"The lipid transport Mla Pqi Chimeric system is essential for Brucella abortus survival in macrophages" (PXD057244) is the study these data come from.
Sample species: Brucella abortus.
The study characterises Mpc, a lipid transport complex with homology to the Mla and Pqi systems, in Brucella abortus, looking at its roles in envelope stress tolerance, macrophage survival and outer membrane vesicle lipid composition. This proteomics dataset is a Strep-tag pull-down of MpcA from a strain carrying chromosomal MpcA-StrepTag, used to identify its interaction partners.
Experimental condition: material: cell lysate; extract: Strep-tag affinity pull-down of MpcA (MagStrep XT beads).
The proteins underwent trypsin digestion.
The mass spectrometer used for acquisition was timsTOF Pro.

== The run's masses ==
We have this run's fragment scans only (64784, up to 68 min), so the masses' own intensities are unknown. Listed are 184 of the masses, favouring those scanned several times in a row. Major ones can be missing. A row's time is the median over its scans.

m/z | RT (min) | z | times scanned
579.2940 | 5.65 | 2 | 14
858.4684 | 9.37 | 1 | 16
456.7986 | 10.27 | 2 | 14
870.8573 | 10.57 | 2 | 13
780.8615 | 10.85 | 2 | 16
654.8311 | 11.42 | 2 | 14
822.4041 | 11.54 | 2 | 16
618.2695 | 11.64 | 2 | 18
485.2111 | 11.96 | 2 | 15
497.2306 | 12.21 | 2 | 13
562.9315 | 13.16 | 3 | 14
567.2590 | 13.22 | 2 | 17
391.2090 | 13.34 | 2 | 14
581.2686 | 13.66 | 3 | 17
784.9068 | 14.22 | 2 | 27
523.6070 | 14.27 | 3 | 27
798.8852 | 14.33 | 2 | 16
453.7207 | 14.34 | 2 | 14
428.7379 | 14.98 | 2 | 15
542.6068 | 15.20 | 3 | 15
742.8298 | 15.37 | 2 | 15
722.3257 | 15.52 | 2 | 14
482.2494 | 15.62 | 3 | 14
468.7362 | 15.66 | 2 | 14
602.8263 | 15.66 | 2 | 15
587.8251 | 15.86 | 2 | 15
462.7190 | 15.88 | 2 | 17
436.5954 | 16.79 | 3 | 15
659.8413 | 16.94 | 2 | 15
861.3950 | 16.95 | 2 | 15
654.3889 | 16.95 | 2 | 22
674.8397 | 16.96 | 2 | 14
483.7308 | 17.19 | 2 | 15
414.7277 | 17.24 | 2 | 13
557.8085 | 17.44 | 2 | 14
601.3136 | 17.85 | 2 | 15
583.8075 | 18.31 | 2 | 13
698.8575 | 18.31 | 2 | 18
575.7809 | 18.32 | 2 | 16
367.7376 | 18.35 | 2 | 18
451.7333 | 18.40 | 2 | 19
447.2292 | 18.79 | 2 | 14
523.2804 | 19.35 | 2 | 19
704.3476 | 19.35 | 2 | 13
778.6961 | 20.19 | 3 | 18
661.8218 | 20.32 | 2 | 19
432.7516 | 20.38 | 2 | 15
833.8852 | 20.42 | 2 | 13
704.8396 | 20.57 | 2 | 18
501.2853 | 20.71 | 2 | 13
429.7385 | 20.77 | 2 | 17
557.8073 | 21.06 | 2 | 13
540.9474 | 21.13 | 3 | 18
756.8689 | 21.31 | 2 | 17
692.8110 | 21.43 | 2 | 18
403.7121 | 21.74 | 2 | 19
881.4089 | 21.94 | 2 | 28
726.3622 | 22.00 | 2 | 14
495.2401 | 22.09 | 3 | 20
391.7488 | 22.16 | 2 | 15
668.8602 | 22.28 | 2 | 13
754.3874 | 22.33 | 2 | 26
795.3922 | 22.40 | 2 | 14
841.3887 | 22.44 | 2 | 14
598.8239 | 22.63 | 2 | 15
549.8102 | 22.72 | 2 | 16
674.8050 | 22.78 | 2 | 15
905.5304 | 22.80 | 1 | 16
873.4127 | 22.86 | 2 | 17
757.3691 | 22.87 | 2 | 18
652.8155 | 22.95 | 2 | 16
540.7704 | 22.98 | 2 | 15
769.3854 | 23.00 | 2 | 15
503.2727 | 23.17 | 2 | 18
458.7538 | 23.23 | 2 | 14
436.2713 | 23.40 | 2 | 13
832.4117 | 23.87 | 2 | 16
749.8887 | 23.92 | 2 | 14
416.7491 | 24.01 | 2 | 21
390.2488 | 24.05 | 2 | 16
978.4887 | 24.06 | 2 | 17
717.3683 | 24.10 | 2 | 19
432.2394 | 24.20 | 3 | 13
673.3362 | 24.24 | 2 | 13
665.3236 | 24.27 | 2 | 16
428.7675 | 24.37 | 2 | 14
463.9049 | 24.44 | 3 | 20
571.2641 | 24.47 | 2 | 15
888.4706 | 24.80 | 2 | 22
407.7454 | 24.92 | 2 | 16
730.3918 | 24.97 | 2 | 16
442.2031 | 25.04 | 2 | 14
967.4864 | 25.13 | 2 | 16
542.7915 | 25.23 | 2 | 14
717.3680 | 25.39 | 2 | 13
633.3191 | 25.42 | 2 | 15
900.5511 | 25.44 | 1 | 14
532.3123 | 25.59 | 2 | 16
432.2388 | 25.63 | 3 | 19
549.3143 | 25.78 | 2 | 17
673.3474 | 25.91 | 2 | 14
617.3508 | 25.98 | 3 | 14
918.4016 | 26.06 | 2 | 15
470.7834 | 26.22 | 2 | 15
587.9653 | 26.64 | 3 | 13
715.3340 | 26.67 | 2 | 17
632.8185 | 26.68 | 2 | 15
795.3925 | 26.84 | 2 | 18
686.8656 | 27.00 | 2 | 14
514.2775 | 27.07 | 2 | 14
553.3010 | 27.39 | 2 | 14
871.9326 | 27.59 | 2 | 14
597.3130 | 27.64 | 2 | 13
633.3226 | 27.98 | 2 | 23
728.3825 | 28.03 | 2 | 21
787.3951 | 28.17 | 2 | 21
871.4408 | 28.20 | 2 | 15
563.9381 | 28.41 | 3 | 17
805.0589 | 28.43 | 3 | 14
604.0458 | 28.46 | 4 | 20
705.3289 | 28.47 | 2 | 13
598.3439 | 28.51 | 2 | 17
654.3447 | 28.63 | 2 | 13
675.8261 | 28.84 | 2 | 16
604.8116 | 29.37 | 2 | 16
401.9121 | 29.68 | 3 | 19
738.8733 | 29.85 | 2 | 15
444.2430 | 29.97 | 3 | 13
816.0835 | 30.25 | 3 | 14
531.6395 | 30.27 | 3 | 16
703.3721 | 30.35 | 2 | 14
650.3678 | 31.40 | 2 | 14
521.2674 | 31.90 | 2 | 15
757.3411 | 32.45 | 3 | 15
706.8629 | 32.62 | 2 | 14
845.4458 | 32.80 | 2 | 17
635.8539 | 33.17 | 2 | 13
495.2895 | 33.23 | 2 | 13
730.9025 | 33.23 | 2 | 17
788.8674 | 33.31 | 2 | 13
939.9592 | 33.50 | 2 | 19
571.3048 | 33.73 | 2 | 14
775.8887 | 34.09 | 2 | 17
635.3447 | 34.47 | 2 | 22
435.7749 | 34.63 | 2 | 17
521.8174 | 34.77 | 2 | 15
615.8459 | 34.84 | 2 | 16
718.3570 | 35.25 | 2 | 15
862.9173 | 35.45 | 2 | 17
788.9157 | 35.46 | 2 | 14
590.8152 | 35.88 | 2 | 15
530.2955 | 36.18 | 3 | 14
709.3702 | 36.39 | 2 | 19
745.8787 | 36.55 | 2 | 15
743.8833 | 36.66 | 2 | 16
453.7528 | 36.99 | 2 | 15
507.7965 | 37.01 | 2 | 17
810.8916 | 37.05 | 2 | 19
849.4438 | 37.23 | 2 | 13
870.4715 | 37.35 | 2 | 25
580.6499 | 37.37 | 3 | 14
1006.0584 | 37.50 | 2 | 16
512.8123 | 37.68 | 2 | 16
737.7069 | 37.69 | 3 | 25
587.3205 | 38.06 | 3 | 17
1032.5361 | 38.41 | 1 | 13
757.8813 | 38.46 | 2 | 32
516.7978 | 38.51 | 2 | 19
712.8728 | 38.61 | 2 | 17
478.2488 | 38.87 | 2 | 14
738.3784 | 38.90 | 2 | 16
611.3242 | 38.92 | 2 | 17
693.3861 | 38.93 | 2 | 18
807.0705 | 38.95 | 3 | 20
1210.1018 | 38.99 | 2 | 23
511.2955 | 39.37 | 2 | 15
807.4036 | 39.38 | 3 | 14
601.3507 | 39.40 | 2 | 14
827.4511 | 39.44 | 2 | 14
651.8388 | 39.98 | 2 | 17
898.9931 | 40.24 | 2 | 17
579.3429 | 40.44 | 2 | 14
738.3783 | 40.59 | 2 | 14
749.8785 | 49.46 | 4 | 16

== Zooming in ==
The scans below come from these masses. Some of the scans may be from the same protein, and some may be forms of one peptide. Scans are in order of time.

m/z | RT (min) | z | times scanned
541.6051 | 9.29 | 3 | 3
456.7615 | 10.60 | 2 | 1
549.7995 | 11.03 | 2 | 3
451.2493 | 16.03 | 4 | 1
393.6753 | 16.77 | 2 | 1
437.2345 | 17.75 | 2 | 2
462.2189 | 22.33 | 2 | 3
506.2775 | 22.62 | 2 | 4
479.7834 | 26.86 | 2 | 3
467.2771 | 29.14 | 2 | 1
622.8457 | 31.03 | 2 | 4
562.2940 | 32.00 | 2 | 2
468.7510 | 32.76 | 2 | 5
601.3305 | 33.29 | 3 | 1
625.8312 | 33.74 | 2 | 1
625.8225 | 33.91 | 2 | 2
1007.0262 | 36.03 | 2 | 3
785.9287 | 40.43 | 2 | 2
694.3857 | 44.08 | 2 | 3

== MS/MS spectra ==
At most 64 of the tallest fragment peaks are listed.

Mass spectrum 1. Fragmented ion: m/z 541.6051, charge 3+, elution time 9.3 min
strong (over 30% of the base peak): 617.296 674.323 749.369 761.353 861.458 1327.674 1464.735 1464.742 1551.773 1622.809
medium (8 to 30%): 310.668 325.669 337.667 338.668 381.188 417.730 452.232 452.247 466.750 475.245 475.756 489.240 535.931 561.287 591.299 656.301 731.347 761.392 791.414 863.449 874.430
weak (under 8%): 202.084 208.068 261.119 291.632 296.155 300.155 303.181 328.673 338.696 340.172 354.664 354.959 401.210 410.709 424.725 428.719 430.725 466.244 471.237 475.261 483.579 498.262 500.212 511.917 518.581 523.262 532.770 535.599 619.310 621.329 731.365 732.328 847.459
What each peak is: 303.181 is y2; 617.296 is y5; 674.323 is y6; 337.667 is y6++; 761.353 is y7; 381.188 is y7++; 874.430 is y8; 1327.674 is y12; 1464.735 is y13; 1551.773 is y14; 452.232 is b4; 310.668 is b6++; 749.369 is b7; 475.245 is b9++; 656.301 is y6-H2O; 428.719 is y8-H2O++; 731.365 is b7-H2O; 732.328 is b7-NH3; 466.244 is b9-H2O++; 523.262 is b11-H2O++; 535.599 is parent-H2O+++; 535.931 is parent-NH3+++; 1622.809 is parent; 202.084 is int. SGG
Best candidate: ASHRPAELSGGEQQR 99%
Source protein: Lipoprotein-releasing system ATP-binding protein LolD (lolD, Q57DS9)

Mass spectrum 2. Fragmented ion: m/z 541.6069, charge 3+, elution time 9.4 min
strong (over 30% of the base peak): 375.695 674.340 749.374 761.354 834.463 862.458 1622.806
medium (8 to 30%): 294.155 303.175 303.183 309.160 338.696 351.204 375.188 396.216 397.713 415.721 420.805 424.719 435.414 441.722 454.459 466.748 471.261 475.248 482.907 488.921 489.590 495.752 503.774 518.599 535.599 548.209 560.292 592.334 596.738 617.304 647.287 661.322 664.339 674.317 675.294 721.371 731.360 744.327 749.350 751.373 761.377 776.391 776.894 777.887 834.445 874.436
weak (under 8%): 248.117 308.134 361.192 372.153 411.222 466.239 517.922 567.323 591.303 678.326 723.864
Same precursor as scan 1 and at about the same time. Recurring here: scan 1's b7, b9++, y2, y5, y6, y7 and y8.
What each peak is: 303.175 is y2; 617.304 is y5; 674.317 is y6; 761.354 is y7; 874.436 is y8; 664.339 is y12++; 776.391 is y14++; 517.922 is y14+++; 749.374 is b7; 375.188 is b7++; 862.458 is b8; 475.248 is b9++; 744.327 is y7-NH3; 723.864 is y13-H2O++; 731.360 is b7-H2O; 466.239 is b9-H2O++; 721.371 is a7; 834.463 is a8; 535.599 is parent-H2O+++; 1622.806 is parent; 372.153 is int. GGEQ; 411.222 is int. PAEL; 776.894 is y14++ isotope
Best candidate: ASHRPAELSGGEQQR 99%
Source protein: Lipoprotein-releasing system ATP-binding protein LolD (lolD, Q57DS9)

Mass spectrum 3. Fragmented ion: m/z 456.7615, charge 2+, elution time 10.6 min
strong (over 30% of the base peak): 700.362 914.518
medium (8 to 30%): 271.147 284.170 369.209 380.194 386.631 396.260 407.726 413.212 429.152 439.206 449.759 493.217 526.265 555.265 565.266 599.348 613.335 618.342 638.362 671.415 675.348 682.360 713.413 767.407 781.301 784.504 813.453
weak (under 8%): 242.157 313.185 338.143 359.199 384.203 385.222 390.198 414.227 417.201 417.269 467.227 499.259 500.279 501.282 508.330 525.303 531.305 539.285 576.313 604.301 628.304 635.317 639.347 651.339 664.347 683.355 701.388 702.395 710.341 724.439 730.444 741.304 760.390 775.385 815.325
What each peak is: none
Best candidate: unidentified

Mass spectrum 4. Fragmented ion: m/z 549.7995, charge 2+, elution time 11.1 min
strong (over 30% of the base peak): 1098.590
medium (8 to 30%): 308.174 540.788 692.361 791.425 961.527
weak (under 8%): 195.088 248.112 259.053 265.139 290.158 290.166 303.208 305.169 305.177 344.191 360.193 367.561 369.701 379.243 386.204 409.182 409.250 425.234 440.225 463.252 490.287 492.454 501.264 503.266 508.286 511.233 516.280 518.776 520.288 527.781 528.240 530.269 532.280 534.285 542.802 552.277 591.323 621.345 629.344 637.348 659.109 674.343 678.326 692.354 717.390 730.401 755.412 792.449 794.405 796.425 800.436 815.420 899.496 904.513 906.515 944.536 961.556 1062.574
What each peak is: 305.177 is y3; 463.252 is y5; 534.285 is y6; 692.354 is y8; 791.425 is y9; 904.513 is y10; 961.527 is y11; 195.088 is b2; 308.174 is b3; 508.286 is b5; 794.405 is b9; 344.191 is y4-H2O; 516.280 is y6-H2O; 674.343 is y8-H2O; 290.158 is b3-H2O; 490.287 is b5-H2O; 360.193 is b8-H2O++; 540.788 is parent-H2O++; 1098.590 is parent
Best candidate: HGLVTGATGTGK 99%
Source protein: Helicase HerA-like C-terminal domain-containing protein (BruAb1_0585, Q57EH1)

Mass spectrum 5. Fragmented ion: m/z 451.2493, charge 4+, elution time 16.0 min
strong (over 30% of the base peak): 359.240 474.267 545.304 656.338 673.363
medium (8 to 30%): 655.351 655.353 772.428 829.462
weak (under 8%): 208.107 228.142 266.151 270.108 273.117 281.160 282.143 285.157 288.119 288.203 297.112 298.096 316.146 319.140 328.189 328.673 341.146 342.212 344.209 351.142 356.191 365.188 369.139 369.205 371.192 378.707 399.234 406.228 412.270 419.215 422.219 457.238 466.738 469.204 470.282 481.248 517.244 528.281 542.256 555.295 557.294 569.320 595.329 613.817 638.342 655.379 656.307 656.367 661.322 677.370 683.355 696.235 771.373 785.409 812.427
What each peak is: 359.240 is y3; 673.363 is y12++; 273.117 is b3; 457.238 is b5; 528.281 is b6; 228.142 is y2-H2O; 342.212 is y3-NH3; 785.409 is y15-NH3++
Best candidate: QSGLAALIATHNHELAR 70%
Source protein: Lipoprotein-releasing system ATP-binding protein LolD (lolD, Q57DS9), if the peptide is right
Probably mixed in: AGVQADALR, 2+, precursor 450.75. Ions: 288.203 is y2; 356.191 is b4; 474.267 is y4; 542.256 is b6; 545.304 is y5; 772.428 is y7

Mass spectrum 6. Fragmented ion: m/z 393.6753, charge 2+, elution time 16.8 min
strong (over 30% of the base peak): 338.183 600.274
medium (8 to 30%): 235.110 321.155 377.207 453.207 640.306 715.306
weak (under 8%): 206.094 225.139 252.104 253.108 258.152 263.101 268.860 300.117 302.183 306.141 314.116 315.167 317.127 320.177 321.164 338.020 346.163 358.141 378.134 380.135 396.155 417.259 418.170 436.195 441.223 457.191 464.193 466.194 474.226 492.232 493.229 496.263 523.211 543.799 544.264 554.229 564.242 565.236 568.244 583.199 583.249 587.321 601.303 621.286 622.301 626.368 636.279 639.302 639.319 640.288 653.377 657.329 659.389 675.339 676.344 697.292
What each peak is: none
Best candidate: unassigned

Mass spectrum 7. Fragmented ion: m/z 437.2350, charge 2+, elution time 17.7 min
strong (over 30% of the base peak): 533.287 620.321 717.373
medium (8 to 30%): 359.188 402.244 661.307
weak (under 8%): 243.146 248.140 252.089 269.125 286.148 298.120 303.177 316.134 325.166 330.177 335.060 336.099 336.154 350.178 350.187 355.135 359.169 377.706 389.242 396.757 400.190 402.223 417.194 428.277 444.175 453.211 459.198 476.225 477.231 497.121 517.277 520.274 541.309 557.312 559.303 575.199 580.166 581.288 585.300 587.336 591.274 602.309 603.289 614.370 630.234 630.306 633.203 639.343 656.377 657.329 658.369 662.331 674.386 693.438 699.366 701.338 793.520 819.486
What each peak is: 303.177 is y2; 402.244 is y3; 533.287 is y4; 620.321 is y5; 717.373 is y6; 359.188 is y6++; 286.148 is y2-NH3; 602.309 is y5-H2O; 603.289 is y5-NH3; 699.366 is y6-H2O; 350.187 is y6-H2O++; 298.120 is int. PSM-H2O; 316.134 is int. PSM
Best candidate: GVPSMVQR 99%
Source protein: Helicase HerA-like C-terminal domain-containing protein (BruAb1_0585, Q57EH1)

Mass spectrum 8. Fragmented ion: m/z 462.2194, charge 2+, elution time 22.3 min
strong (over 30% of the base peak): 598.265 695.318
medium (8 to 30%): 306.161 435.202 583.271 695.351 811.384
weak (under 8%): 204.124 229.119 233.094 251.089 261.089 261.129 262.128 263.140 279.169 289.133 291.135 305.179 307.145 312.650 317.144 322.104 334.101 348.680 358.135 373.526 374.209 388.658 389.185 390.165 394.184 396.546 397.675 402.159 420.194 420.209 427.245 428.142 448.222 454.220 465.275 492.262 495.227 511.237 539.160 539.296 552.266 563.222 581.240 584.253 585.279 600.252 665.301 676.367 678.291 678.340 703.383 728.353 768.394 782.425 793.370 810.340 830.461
What each peak is: 306.161 is y2; 435.202 is y3; 598.265 is y4; 695.318 is y5; 810.340 is y6; 229.119 is b2; 289.133 is y2-NH3; 581.240 is y4-NH3; 678.291 is y5-NH3; 233.094 is int. EM-CO; 261.089 is int. EM; 390.165 is int. PYE
Best candidate: LDPYEMR 99%
Source protein: Helicase HerA-like C-terminal domain-containing protein (BruAb1_0585, Q57EH1)
Probably mixed in: LDIYDTGK, 2+, precursor 462.74. Ions: 305.179 is y3; 420.209 is y4; 583.271 is y5; 811.384 is y7

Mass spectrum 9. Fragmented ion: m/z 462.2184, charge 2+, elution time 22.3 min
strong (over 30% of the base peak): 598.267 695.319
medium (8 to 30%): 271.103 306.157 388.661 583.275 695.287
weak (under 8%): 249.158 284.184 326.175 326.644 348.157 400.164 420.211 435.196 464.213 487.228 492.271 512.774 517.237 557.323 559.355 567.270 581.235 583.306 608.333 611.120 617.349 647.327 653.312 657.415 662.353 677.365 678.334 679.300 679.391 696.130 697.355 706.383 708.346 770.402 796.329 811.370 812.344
The same precursor as scan 8 and at about the same time. The peaks in common include scan 8's y2, y3, y4 and y5.
What each peak is: 306.157 is y2; 435.196 is y3; 598.267 is y4; 695.319 is y5; 348.157 is y5++; 326.175 is b3; 581.235 is y4-NH3
Best candidate: LDPYEMR 95%
Source protein: Helicase HerA-like C-terminal domain-containing protein (BruAb1_0585, Q57EH1)

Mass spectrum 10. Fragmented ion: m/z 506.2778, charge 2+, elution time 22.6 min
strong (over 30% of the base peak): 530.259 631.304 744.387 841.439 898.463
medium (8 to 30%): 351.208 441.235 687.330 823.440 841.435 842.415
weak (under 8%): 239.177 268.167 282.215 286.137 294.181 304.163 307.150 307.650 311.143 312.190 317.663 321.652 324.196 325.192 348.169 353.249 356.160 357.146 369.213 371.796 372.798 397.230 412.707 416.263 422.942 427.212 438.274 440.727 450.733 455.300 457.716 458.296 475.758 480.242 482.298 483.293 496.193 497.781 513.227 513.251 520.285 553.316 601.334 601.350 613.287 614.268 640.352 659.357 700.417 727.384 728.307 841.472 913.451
What each peak is: 304.163 is y2; 530.259 is y4; 631.304 is y5; 744.387 is y6; 841.439 is y7; 898.463 is y8; 268.167 is b3; 482.298 is b5; 513.227 is y4-NH3; 613.287 is y5-H2O; 614.268 is y5-NH3; 307.150 is y5-H2O++; 823.440 is y7-H2O; 412.707 is y7-NH3++; 440.727 is y8-H2O++; 294.181 is int. PLT-H2O; 312.190 is int. PLT; 369.213 is int. GPLT; 441.235 is int. LTPE
Best candidate: IGPLTPEER 99%
Source protein: Helicase HerA-like C-terminal domain-containing protein (BruAb1_0585, Q57EH1)

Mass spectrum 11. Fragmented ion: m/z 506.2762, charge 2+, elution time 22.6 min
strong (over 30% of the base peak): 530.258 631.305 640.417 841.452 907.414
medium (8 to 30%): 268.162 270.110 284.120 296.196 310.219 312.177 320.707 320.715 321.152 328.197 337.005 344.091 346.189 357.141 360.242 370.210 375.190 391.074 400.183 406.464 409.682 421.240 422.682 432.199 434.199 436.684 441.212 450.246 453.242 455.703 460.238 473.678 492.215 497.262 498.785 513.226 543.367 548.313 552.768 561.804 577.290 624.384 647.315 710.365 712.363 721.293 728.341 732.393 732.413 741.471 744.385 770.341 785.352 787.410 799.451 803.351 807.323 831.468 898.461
The same precursor as scan 10 and at about the same time. The peaks in common include that scan's b3, y4, y5, y6, y7 and y8.
What each peak is: 530.258 is y4; 631.305 is y5; 744.385 is y6; 841.452 is y7; 898.461 is y8; 268.162 is b3; 513.226 is y4-NH3; 497.262 is parent-H2O++
Best candidate: IGPLTPEER 99%
Source protein: Helicase HerA-like C-terminal domain-containing protein (BruAb1_0585, Q57EH1)

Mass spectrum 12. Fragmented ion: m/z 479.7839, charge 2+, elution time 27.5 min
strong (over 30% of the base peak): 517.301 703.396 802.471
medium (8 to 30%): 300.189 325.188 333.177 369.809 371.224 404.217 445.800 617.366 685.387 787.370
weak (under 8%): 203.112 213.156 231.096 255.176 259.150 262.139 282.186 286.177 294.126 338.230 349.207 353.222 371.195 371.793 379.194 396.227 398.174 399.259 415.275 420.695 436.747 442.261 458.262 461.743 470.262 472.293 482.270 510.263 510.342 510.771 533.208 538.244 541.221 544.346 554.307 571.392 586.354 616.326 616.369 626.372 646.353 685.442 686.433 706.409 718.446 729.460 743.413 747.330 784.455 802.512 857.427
What each peak is: 262.139 is y2; 333.177 is y3; 404.217 is y4; 517.301 is y5; 259.150 is y5++; 616.369 is y6; 703.396 is y7; 802.471 is y8; 442.261 is b5; 685.387 is y7-H2O; 784.455 is y8-H2O; 325.188 is b4-H2O; 286.177 is int. VVS; 371.195 is int. LAAD; 399.259 is int. VSVL
Best candidate: GVVSVLAADK 99%
Source protein: Helicase HerA-like C-terminal domain-containing protein (BruAb1_0585, Q57EH1)

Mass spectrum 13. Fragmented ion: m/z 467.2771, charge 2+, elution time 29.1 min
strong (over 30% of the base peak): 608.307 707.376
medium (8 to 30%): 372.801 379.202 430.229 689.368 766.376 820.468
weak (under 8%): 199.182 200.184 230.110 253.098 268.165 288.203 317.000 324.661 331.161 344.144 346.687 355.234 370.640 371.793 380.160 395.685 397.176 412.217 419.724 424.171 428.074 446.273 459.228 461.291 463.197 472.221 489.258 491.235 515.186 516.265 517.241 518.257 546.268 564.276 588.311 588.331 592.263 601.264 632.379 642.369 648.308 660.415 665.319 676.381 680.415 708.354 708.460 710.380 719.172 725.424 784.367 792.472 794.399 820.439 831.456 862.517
What each peak is: none
Best candidate: no peptide assigned

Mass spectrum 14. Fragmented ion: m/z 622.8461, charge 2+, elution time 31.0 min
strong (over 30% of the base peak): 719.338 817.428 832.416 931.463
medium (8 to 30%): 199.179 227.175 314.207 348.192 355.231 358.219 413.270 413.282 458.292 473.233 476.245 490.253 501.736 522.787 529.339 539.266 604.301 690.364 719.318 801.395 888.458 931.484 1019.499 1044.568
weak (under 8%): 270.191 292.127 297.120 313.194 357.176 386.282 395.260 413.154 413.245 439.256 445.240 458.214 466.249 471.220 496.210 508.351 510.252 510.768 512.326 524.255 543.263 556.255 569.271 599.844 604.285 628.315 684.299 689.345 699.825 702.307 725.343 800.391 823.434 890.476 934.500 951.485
What each peak is: 348.192 is y4; 476.245 is y5; 604.301 is y6; 719.338 is y7; 832.416 is y8; 931.484 is y9; 466.249 is y9++; 1044.568 is y10; 522.787 is y10++; 314.207 is b3; 413.270 is b4; 702.307 is y7-NH3; 395.260 is b4-H2O; 508.351 is b5-H2O; 357.176 is int. LDQ
Best candidate: SLLVLDQQGGSK 99%
Source protein: Helicase HerA-like C-terminal domain-containing protein (BruAb1_0585, Q57EH1)
Probably mixed in: LLMAQC[Carbamidomethyl]APTIK, 2+, precursor 623.34. Ions: 227.175 is b2; 358.219 is b3; 817.428 is y7; 888.458 is y8; 1019.499 is y9

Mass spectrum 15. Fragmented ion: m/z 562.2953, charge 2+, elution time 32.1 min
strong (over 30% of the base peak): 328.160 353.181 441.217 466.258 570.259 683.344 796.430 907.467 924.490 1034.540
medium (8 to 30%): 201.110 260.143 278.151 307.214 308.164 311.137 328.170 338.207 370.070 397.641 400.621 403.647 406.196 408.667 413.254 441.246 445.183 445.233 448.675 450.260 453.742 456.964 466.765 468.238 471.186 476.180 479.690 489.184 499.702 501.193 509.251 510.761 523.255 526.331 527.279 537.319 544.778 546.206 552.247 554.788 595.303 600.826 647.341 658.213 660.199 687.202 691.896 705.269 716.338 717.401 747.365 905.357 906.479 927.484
What each peak is: 278.151 is y2; 441.217 is y3; 570.259 is y4; 683.344 is y5; 796.430 is y6; 924.490 is y7; 328.160 is b3; 441.246 is b4; 260.143 is y2-H2O; 552.247 is y4-H2O; 906.479 is y7-H2O; 907.467 is y7-NH3; 453.742 is y7-H2O++; 1034.540 is y8-H2O; 311.137 is b3-NH3; 413.254 is a4; 406.196 is int. LEY
Best candidate: AQQLLEYMK 99%
Source protein: Lipoprotein-releasing system ATP-binding protein LolD (lolD, Q57DS9)

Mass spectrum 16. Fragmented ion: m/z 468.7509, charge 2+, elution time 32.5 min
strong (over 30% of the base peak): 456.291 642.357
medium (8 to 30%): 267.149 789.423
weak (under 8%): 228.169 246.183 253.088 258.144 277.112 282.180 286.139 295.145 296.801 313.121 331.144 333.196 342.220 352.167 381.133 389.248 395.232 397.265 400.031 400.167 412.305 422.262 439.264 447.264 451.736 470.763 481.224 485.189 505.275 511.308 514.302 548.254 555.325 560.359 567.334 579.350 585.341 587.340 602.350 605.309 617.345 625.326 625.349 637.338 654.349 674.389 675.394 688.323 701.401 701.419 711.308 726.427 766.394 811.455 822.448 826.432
What each peak is: 456.291 is y4; 585.341 is y5; 642.357 is y6; 789.423 is y7; 295.145 is b2; 352.167 is b3; 342.220 is y3-NH3; 439.264 is y4-NH3; 567.334 is y5-H2O; 625.326 is y6-NH3; 267.149 is a2; 282.180 is int. PAL
Best candidate: FFGEPALR 99%
Source protein: Helicase HerA-like C-terminal domain-containing protein (BruAb1_0585, Q57EH1)

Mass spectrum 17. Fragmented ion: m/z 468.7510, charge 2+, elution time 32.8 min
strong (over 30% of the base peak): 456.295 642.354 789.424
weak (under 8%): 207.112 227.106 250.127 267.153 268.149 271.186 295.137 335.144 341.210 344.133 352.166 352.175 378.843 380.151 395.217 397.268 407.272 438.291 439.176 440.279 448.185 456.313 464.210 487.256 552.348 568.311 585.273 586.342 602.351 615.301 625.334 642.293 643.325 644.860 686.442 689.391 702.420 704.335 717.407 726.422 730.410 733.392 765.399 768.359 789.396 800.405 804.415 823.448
Same precursor as scan 16 and at about the same time. Recurring here: scan 16's b3, y4, y6 and y7.
What each peak is: 456.295 is y4; 642.354 is y6; 789.424 is y7; 395.217 is y7++; 352.166 is b3; 568.311 is y5-NH3; 625.334 is y6-NH3; 267.153 is a2
Best candidate: FFGEPALR 99%
Source protein: Helicase HerA-like C-terminal domain-containing protein (BruAb1_0585, Q57EH1)

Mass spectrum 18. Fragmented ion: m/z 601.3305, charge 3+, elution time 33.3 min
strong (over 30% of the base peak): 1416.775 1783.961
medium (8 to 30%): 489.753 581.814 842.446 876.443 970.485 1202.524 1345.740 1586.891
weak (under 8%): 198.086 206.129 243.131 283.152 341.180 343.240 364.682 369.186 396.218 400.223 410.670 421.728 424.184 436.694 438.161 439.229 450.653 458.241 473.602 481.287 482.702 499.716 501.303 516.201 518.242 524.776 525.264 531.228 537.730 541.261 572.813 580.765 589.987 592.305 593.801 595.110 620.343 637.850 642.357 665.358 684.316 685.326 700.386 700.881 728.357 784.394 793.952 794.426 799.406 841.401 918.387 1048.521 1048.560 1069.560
What each peak is: 876.443 is y7; 1048.521 is y9; 524.776 is y9++; 637.850 is y11++; 1345.740 is y12; 1416.775 is y13; 1586.891 is y15; 793.952 is y15++; 700.386 is y13-NH3++; 198.086 is b2-H2O; 439.229 is b5-H2O
Best candidate: QSGLAALIATHNHELAR 90%
Source protein: Lipoprotein-releasing system ATP-binding protein LolD (lolD, Q57DS9)

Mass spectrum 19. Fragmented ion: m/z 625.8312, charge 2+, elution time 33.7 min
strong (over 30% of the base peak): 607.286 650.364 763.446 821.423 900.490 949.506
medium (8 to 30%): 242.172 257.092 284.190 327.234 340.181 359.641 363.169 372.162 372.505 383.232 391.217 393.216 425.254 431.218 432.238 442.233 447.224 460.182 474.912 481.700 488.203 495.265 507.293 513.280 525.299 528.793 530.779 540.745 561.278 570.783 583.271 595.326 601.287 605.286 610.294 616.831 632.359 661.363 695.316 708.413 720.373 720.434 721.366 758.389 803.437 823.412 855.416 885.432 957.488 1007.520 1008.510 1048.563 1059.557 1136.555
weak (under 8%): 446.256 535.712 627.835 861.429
What each peak is: 650.364 is y6; 763.446 is y7; 949.506 is y9; 488.203 is b5; 601.287 is b6; 861.429 is b8; 632.359 is y6-H2O; 530.779 is y10-H2O++; 583.271 is b6-H2O; 447.224 is int. DAIF
Best candidate: TAEDAIFLGASR 65% or LESVTLDM[Oxidation]LGR via the M+1 peak 15%
Source protein: Helicase HerA-like C-terminal domain-containing protein (BruAb1_0585, Q57EH1), if the peptide is right

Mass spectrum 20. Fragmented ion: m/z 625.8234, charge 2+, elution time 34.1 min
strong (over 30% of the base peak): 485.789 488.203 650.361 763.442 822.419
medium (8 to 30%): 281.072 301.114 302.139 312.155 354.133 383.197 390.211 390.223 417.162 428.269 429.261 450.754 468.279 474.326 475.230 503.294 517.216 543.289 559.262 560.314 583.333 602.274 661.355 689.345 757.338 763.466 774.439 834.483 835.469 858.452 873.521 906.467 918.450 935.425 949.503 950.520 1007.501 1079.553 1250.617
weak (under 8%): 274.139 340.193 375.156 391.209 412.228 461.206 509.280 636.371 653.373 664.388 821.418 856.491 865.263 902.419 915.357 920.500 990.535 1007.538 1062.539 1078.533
What each peak is: 390.211 is y4; 503.294 is y5; 650.361 is y6; 763.442 is y7; 834.483 is y8; 949.503 is y9; 1078.533 is y10; 302.139 is b3; 417.162 is b4; 488.203 is b5; 918.450 is b9; 274.139 is a3
Best candidate: TAEDAIFLGASR 99%
Source protein: Helicase HerA-like C-terminal domain-containing protein (BruAb1_0585, Q57EH1)

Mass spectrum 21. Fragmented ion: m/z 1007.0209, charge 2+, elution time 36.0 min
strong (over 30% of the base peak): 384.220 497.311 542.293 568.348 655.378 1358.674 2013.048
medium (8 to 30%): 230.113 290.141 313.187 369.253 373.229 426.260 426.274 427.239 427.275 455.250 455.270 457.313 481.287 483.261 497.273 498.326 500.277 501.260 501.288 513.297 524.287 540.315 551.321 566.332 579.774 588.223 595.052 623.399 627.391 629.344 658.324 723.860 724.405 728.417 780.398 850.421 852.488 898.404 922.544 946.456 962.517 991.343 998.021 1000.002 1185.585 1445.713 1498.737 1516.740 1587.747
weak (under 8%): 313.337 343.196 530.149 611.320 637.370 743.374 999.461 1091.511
What each peak is: 290.141 is y2; 500.277 is y4; 743.374 is y6; 1091.511 is y9; 1358.674 is y12; 1445.713 is y13; 1516.740 is y14; 1587.747 is y15; 313.187 is b3; 426.274 is b4; 497.311 is b5; 568.348 is b6; 655.378 is b7; 922.544 is b10; 483.261 is y4-NH3; 611.320 is y5-NH3; 1498.737 is y14-H2O; 551.321 is b6-NH3; 637.370 is b7-H2O; 962.517 is b11-NH3; 998.021 is parent-H2O++; 2013.048 is parent; 230.113 is int. AAS; 343.196 is int. IAAS; 369.253 is int. IIAA
Best candidate: AQIIAASPVAGQYDQPLDR 99%
Source protein: Helicase HerA-like C-terminal domain-containing protein (BruAb1_0585, Q57EH1)

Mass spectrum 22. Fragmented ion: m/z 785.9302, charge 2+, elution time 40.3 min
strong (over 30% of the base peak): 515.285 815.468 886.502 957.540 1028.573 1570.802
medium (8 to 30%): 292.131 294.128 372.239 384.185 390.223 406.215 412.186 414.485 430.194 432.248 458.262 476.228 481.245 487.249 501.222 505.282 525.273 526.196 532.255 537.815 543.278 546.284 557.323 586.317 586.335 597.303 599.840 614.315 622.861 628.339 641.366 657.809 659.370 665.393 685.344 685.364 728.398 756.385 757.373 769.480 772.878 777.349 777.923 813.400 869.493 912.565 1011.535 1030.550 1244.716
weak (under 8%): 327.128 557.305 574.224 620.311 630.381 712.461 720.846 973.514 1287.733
What each peak is: 432.248 is y4; 546.284 is y5; 659.370 is y6; 815.468 is y8; 886.502 is y9; 957.540 is y10; 1028.573 is y11; 599.840 is y13++; 430.194 is b5; 543.278 is b6; 614.315 is b7; 685.344 is b8; 756.385 is b9; 813.400 is b10; 641.366 is y6-H2O; 1011.535 is y11-NH3; 412.186 is b5-H2O; 525.273 is b6-H2O; 515.285 is a6; 586.317 is a7; 728.398 is a9
Best candidate: GDLSGIAAAGVLNDGLK 99%
Source protein: Helicase HerA-like C-terminal domain-containing protein (BruAb1_0585, Q57EH1)

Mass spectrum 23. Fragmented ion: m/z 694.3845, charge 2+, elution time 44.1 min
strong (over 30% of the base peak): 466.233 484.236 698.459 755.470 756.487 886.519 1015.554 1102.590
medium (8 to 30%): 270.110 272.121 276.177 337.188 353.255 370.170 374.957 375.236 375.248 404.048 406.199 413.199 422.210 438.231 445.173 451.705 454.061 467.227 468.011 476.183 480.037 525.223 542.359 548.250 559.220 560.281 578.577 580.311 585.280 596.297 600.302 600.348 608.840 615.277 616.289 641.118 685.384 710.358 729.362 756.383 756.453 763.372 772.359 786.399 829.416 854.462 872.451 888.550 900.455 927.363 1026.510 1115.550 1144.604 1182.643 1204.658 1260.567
What each peak is: 375.236 is y3; 698.459 is y6; 755.470 is y7; 886.519 is y8; 1015.554 is y9; 1102.590 is y10; 900.455 is b9; 484.236 is b5-H2O; 615.277 is b6-H2O; 872.451 is a9; 685.384 is parent-H2O++
Best candidate: ATISEMGPLLLSR 99%
Source protein: Helicase HerA-like C-terminal domain-containing protein (BruAb1_0585, Q57EH1)

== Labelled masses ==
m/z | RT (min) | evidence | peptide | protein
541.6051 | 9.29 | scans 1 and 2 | ASHRPAELSGGEQQR | lolD
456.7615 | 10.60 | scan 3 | unlabelled | -
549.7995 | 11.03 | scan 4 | HGLVTGATGTGK | Helicase HerA-like C-terminal domain-containing protein (Q57EH1)
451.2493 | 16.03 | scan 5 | QSGLAALIATHNHELAR (uncertain) | lolD, if the peptide is right
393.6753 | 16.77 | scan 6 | unlabelled | -
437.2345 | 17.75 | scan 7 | GVPSMVQR | Helicase HerA-like C-terminal domain-containing protein (Q57EH1)
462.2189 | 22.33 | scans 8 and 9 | LDPYEMR | Helicase HerA-like C-terminal domain-containing protein (Q57EH1)
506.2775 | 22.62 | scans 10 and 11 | IGPLTPEER | Helicase HerA-like C-terminal domain-containing protein (Q57EH1)
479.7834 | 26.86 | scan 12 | GVVSVLAADK | Helicase HerA-like C-terminal domain-containing protein (Q57EH1)
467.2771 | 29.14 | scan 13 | unlabelled | -
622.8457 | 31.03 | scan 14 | SLLVLDQQGGSK | Helicase HerA-like C-terminal domain-containing protein (Q57EH1)
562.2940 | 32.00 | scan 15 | AQQLLEYMK | lolD
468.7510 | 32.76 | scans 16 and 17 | FFGEPALR | Helicase HerA-like C-terminal domain-containing protein (Q57EH1)
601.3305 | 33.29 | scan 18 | QSGLAALIATHNHELAR | lolD
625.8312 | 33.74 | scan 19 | TAEDAIFLGASR (uncertain) | Helicase HerA-like C-terminal domain-containing protein (Q57EH1), if the peptide is right
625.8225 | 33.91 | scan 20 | TAEDAIFLGASR | Helicase HerA-like C-terminal domain-containing protein (Q57EH1)
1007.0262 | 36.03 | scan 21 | AQIIAASPVAGQYDQPLDR | Helicase HerA-like C-terminal domain-containing protein (Q57EH1)
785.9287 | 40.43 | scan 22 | GDLSGIAAAGVLNDGLK | Helicase HerA-like C-terminal domain-containing protein (Q57EH1)
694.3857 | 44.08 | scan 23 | ATISEMGPLLLSR | Helicase HerA-like C-terminal domain-containing protein (Q57EH1)

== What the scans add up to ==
- Scans 1, 2, 15 and 18: 3 peptides of Lipoprotein-releasing system ATP-binding protein LolD (lolD, Q57DS9). These scans cover residues 127-135, 140-154 and 195-211 of its 227 residues. Scan 5 may belong here too.
- Scans 4, 7, 8, 9, 10, 11, 12, 14, 16, 17, 20, 21, 22 and 23: 11 peptides of Helicase HerA-like C-terminal domain-containing protein (BruAb1_0585, Q57EH1). These scans cover residues 2-13, 33-44, 69-85, 93-99, 118-130, 194-213, 226-235, 378-385 and 395-422 of its 503 residues. Scan 19 may belong here too.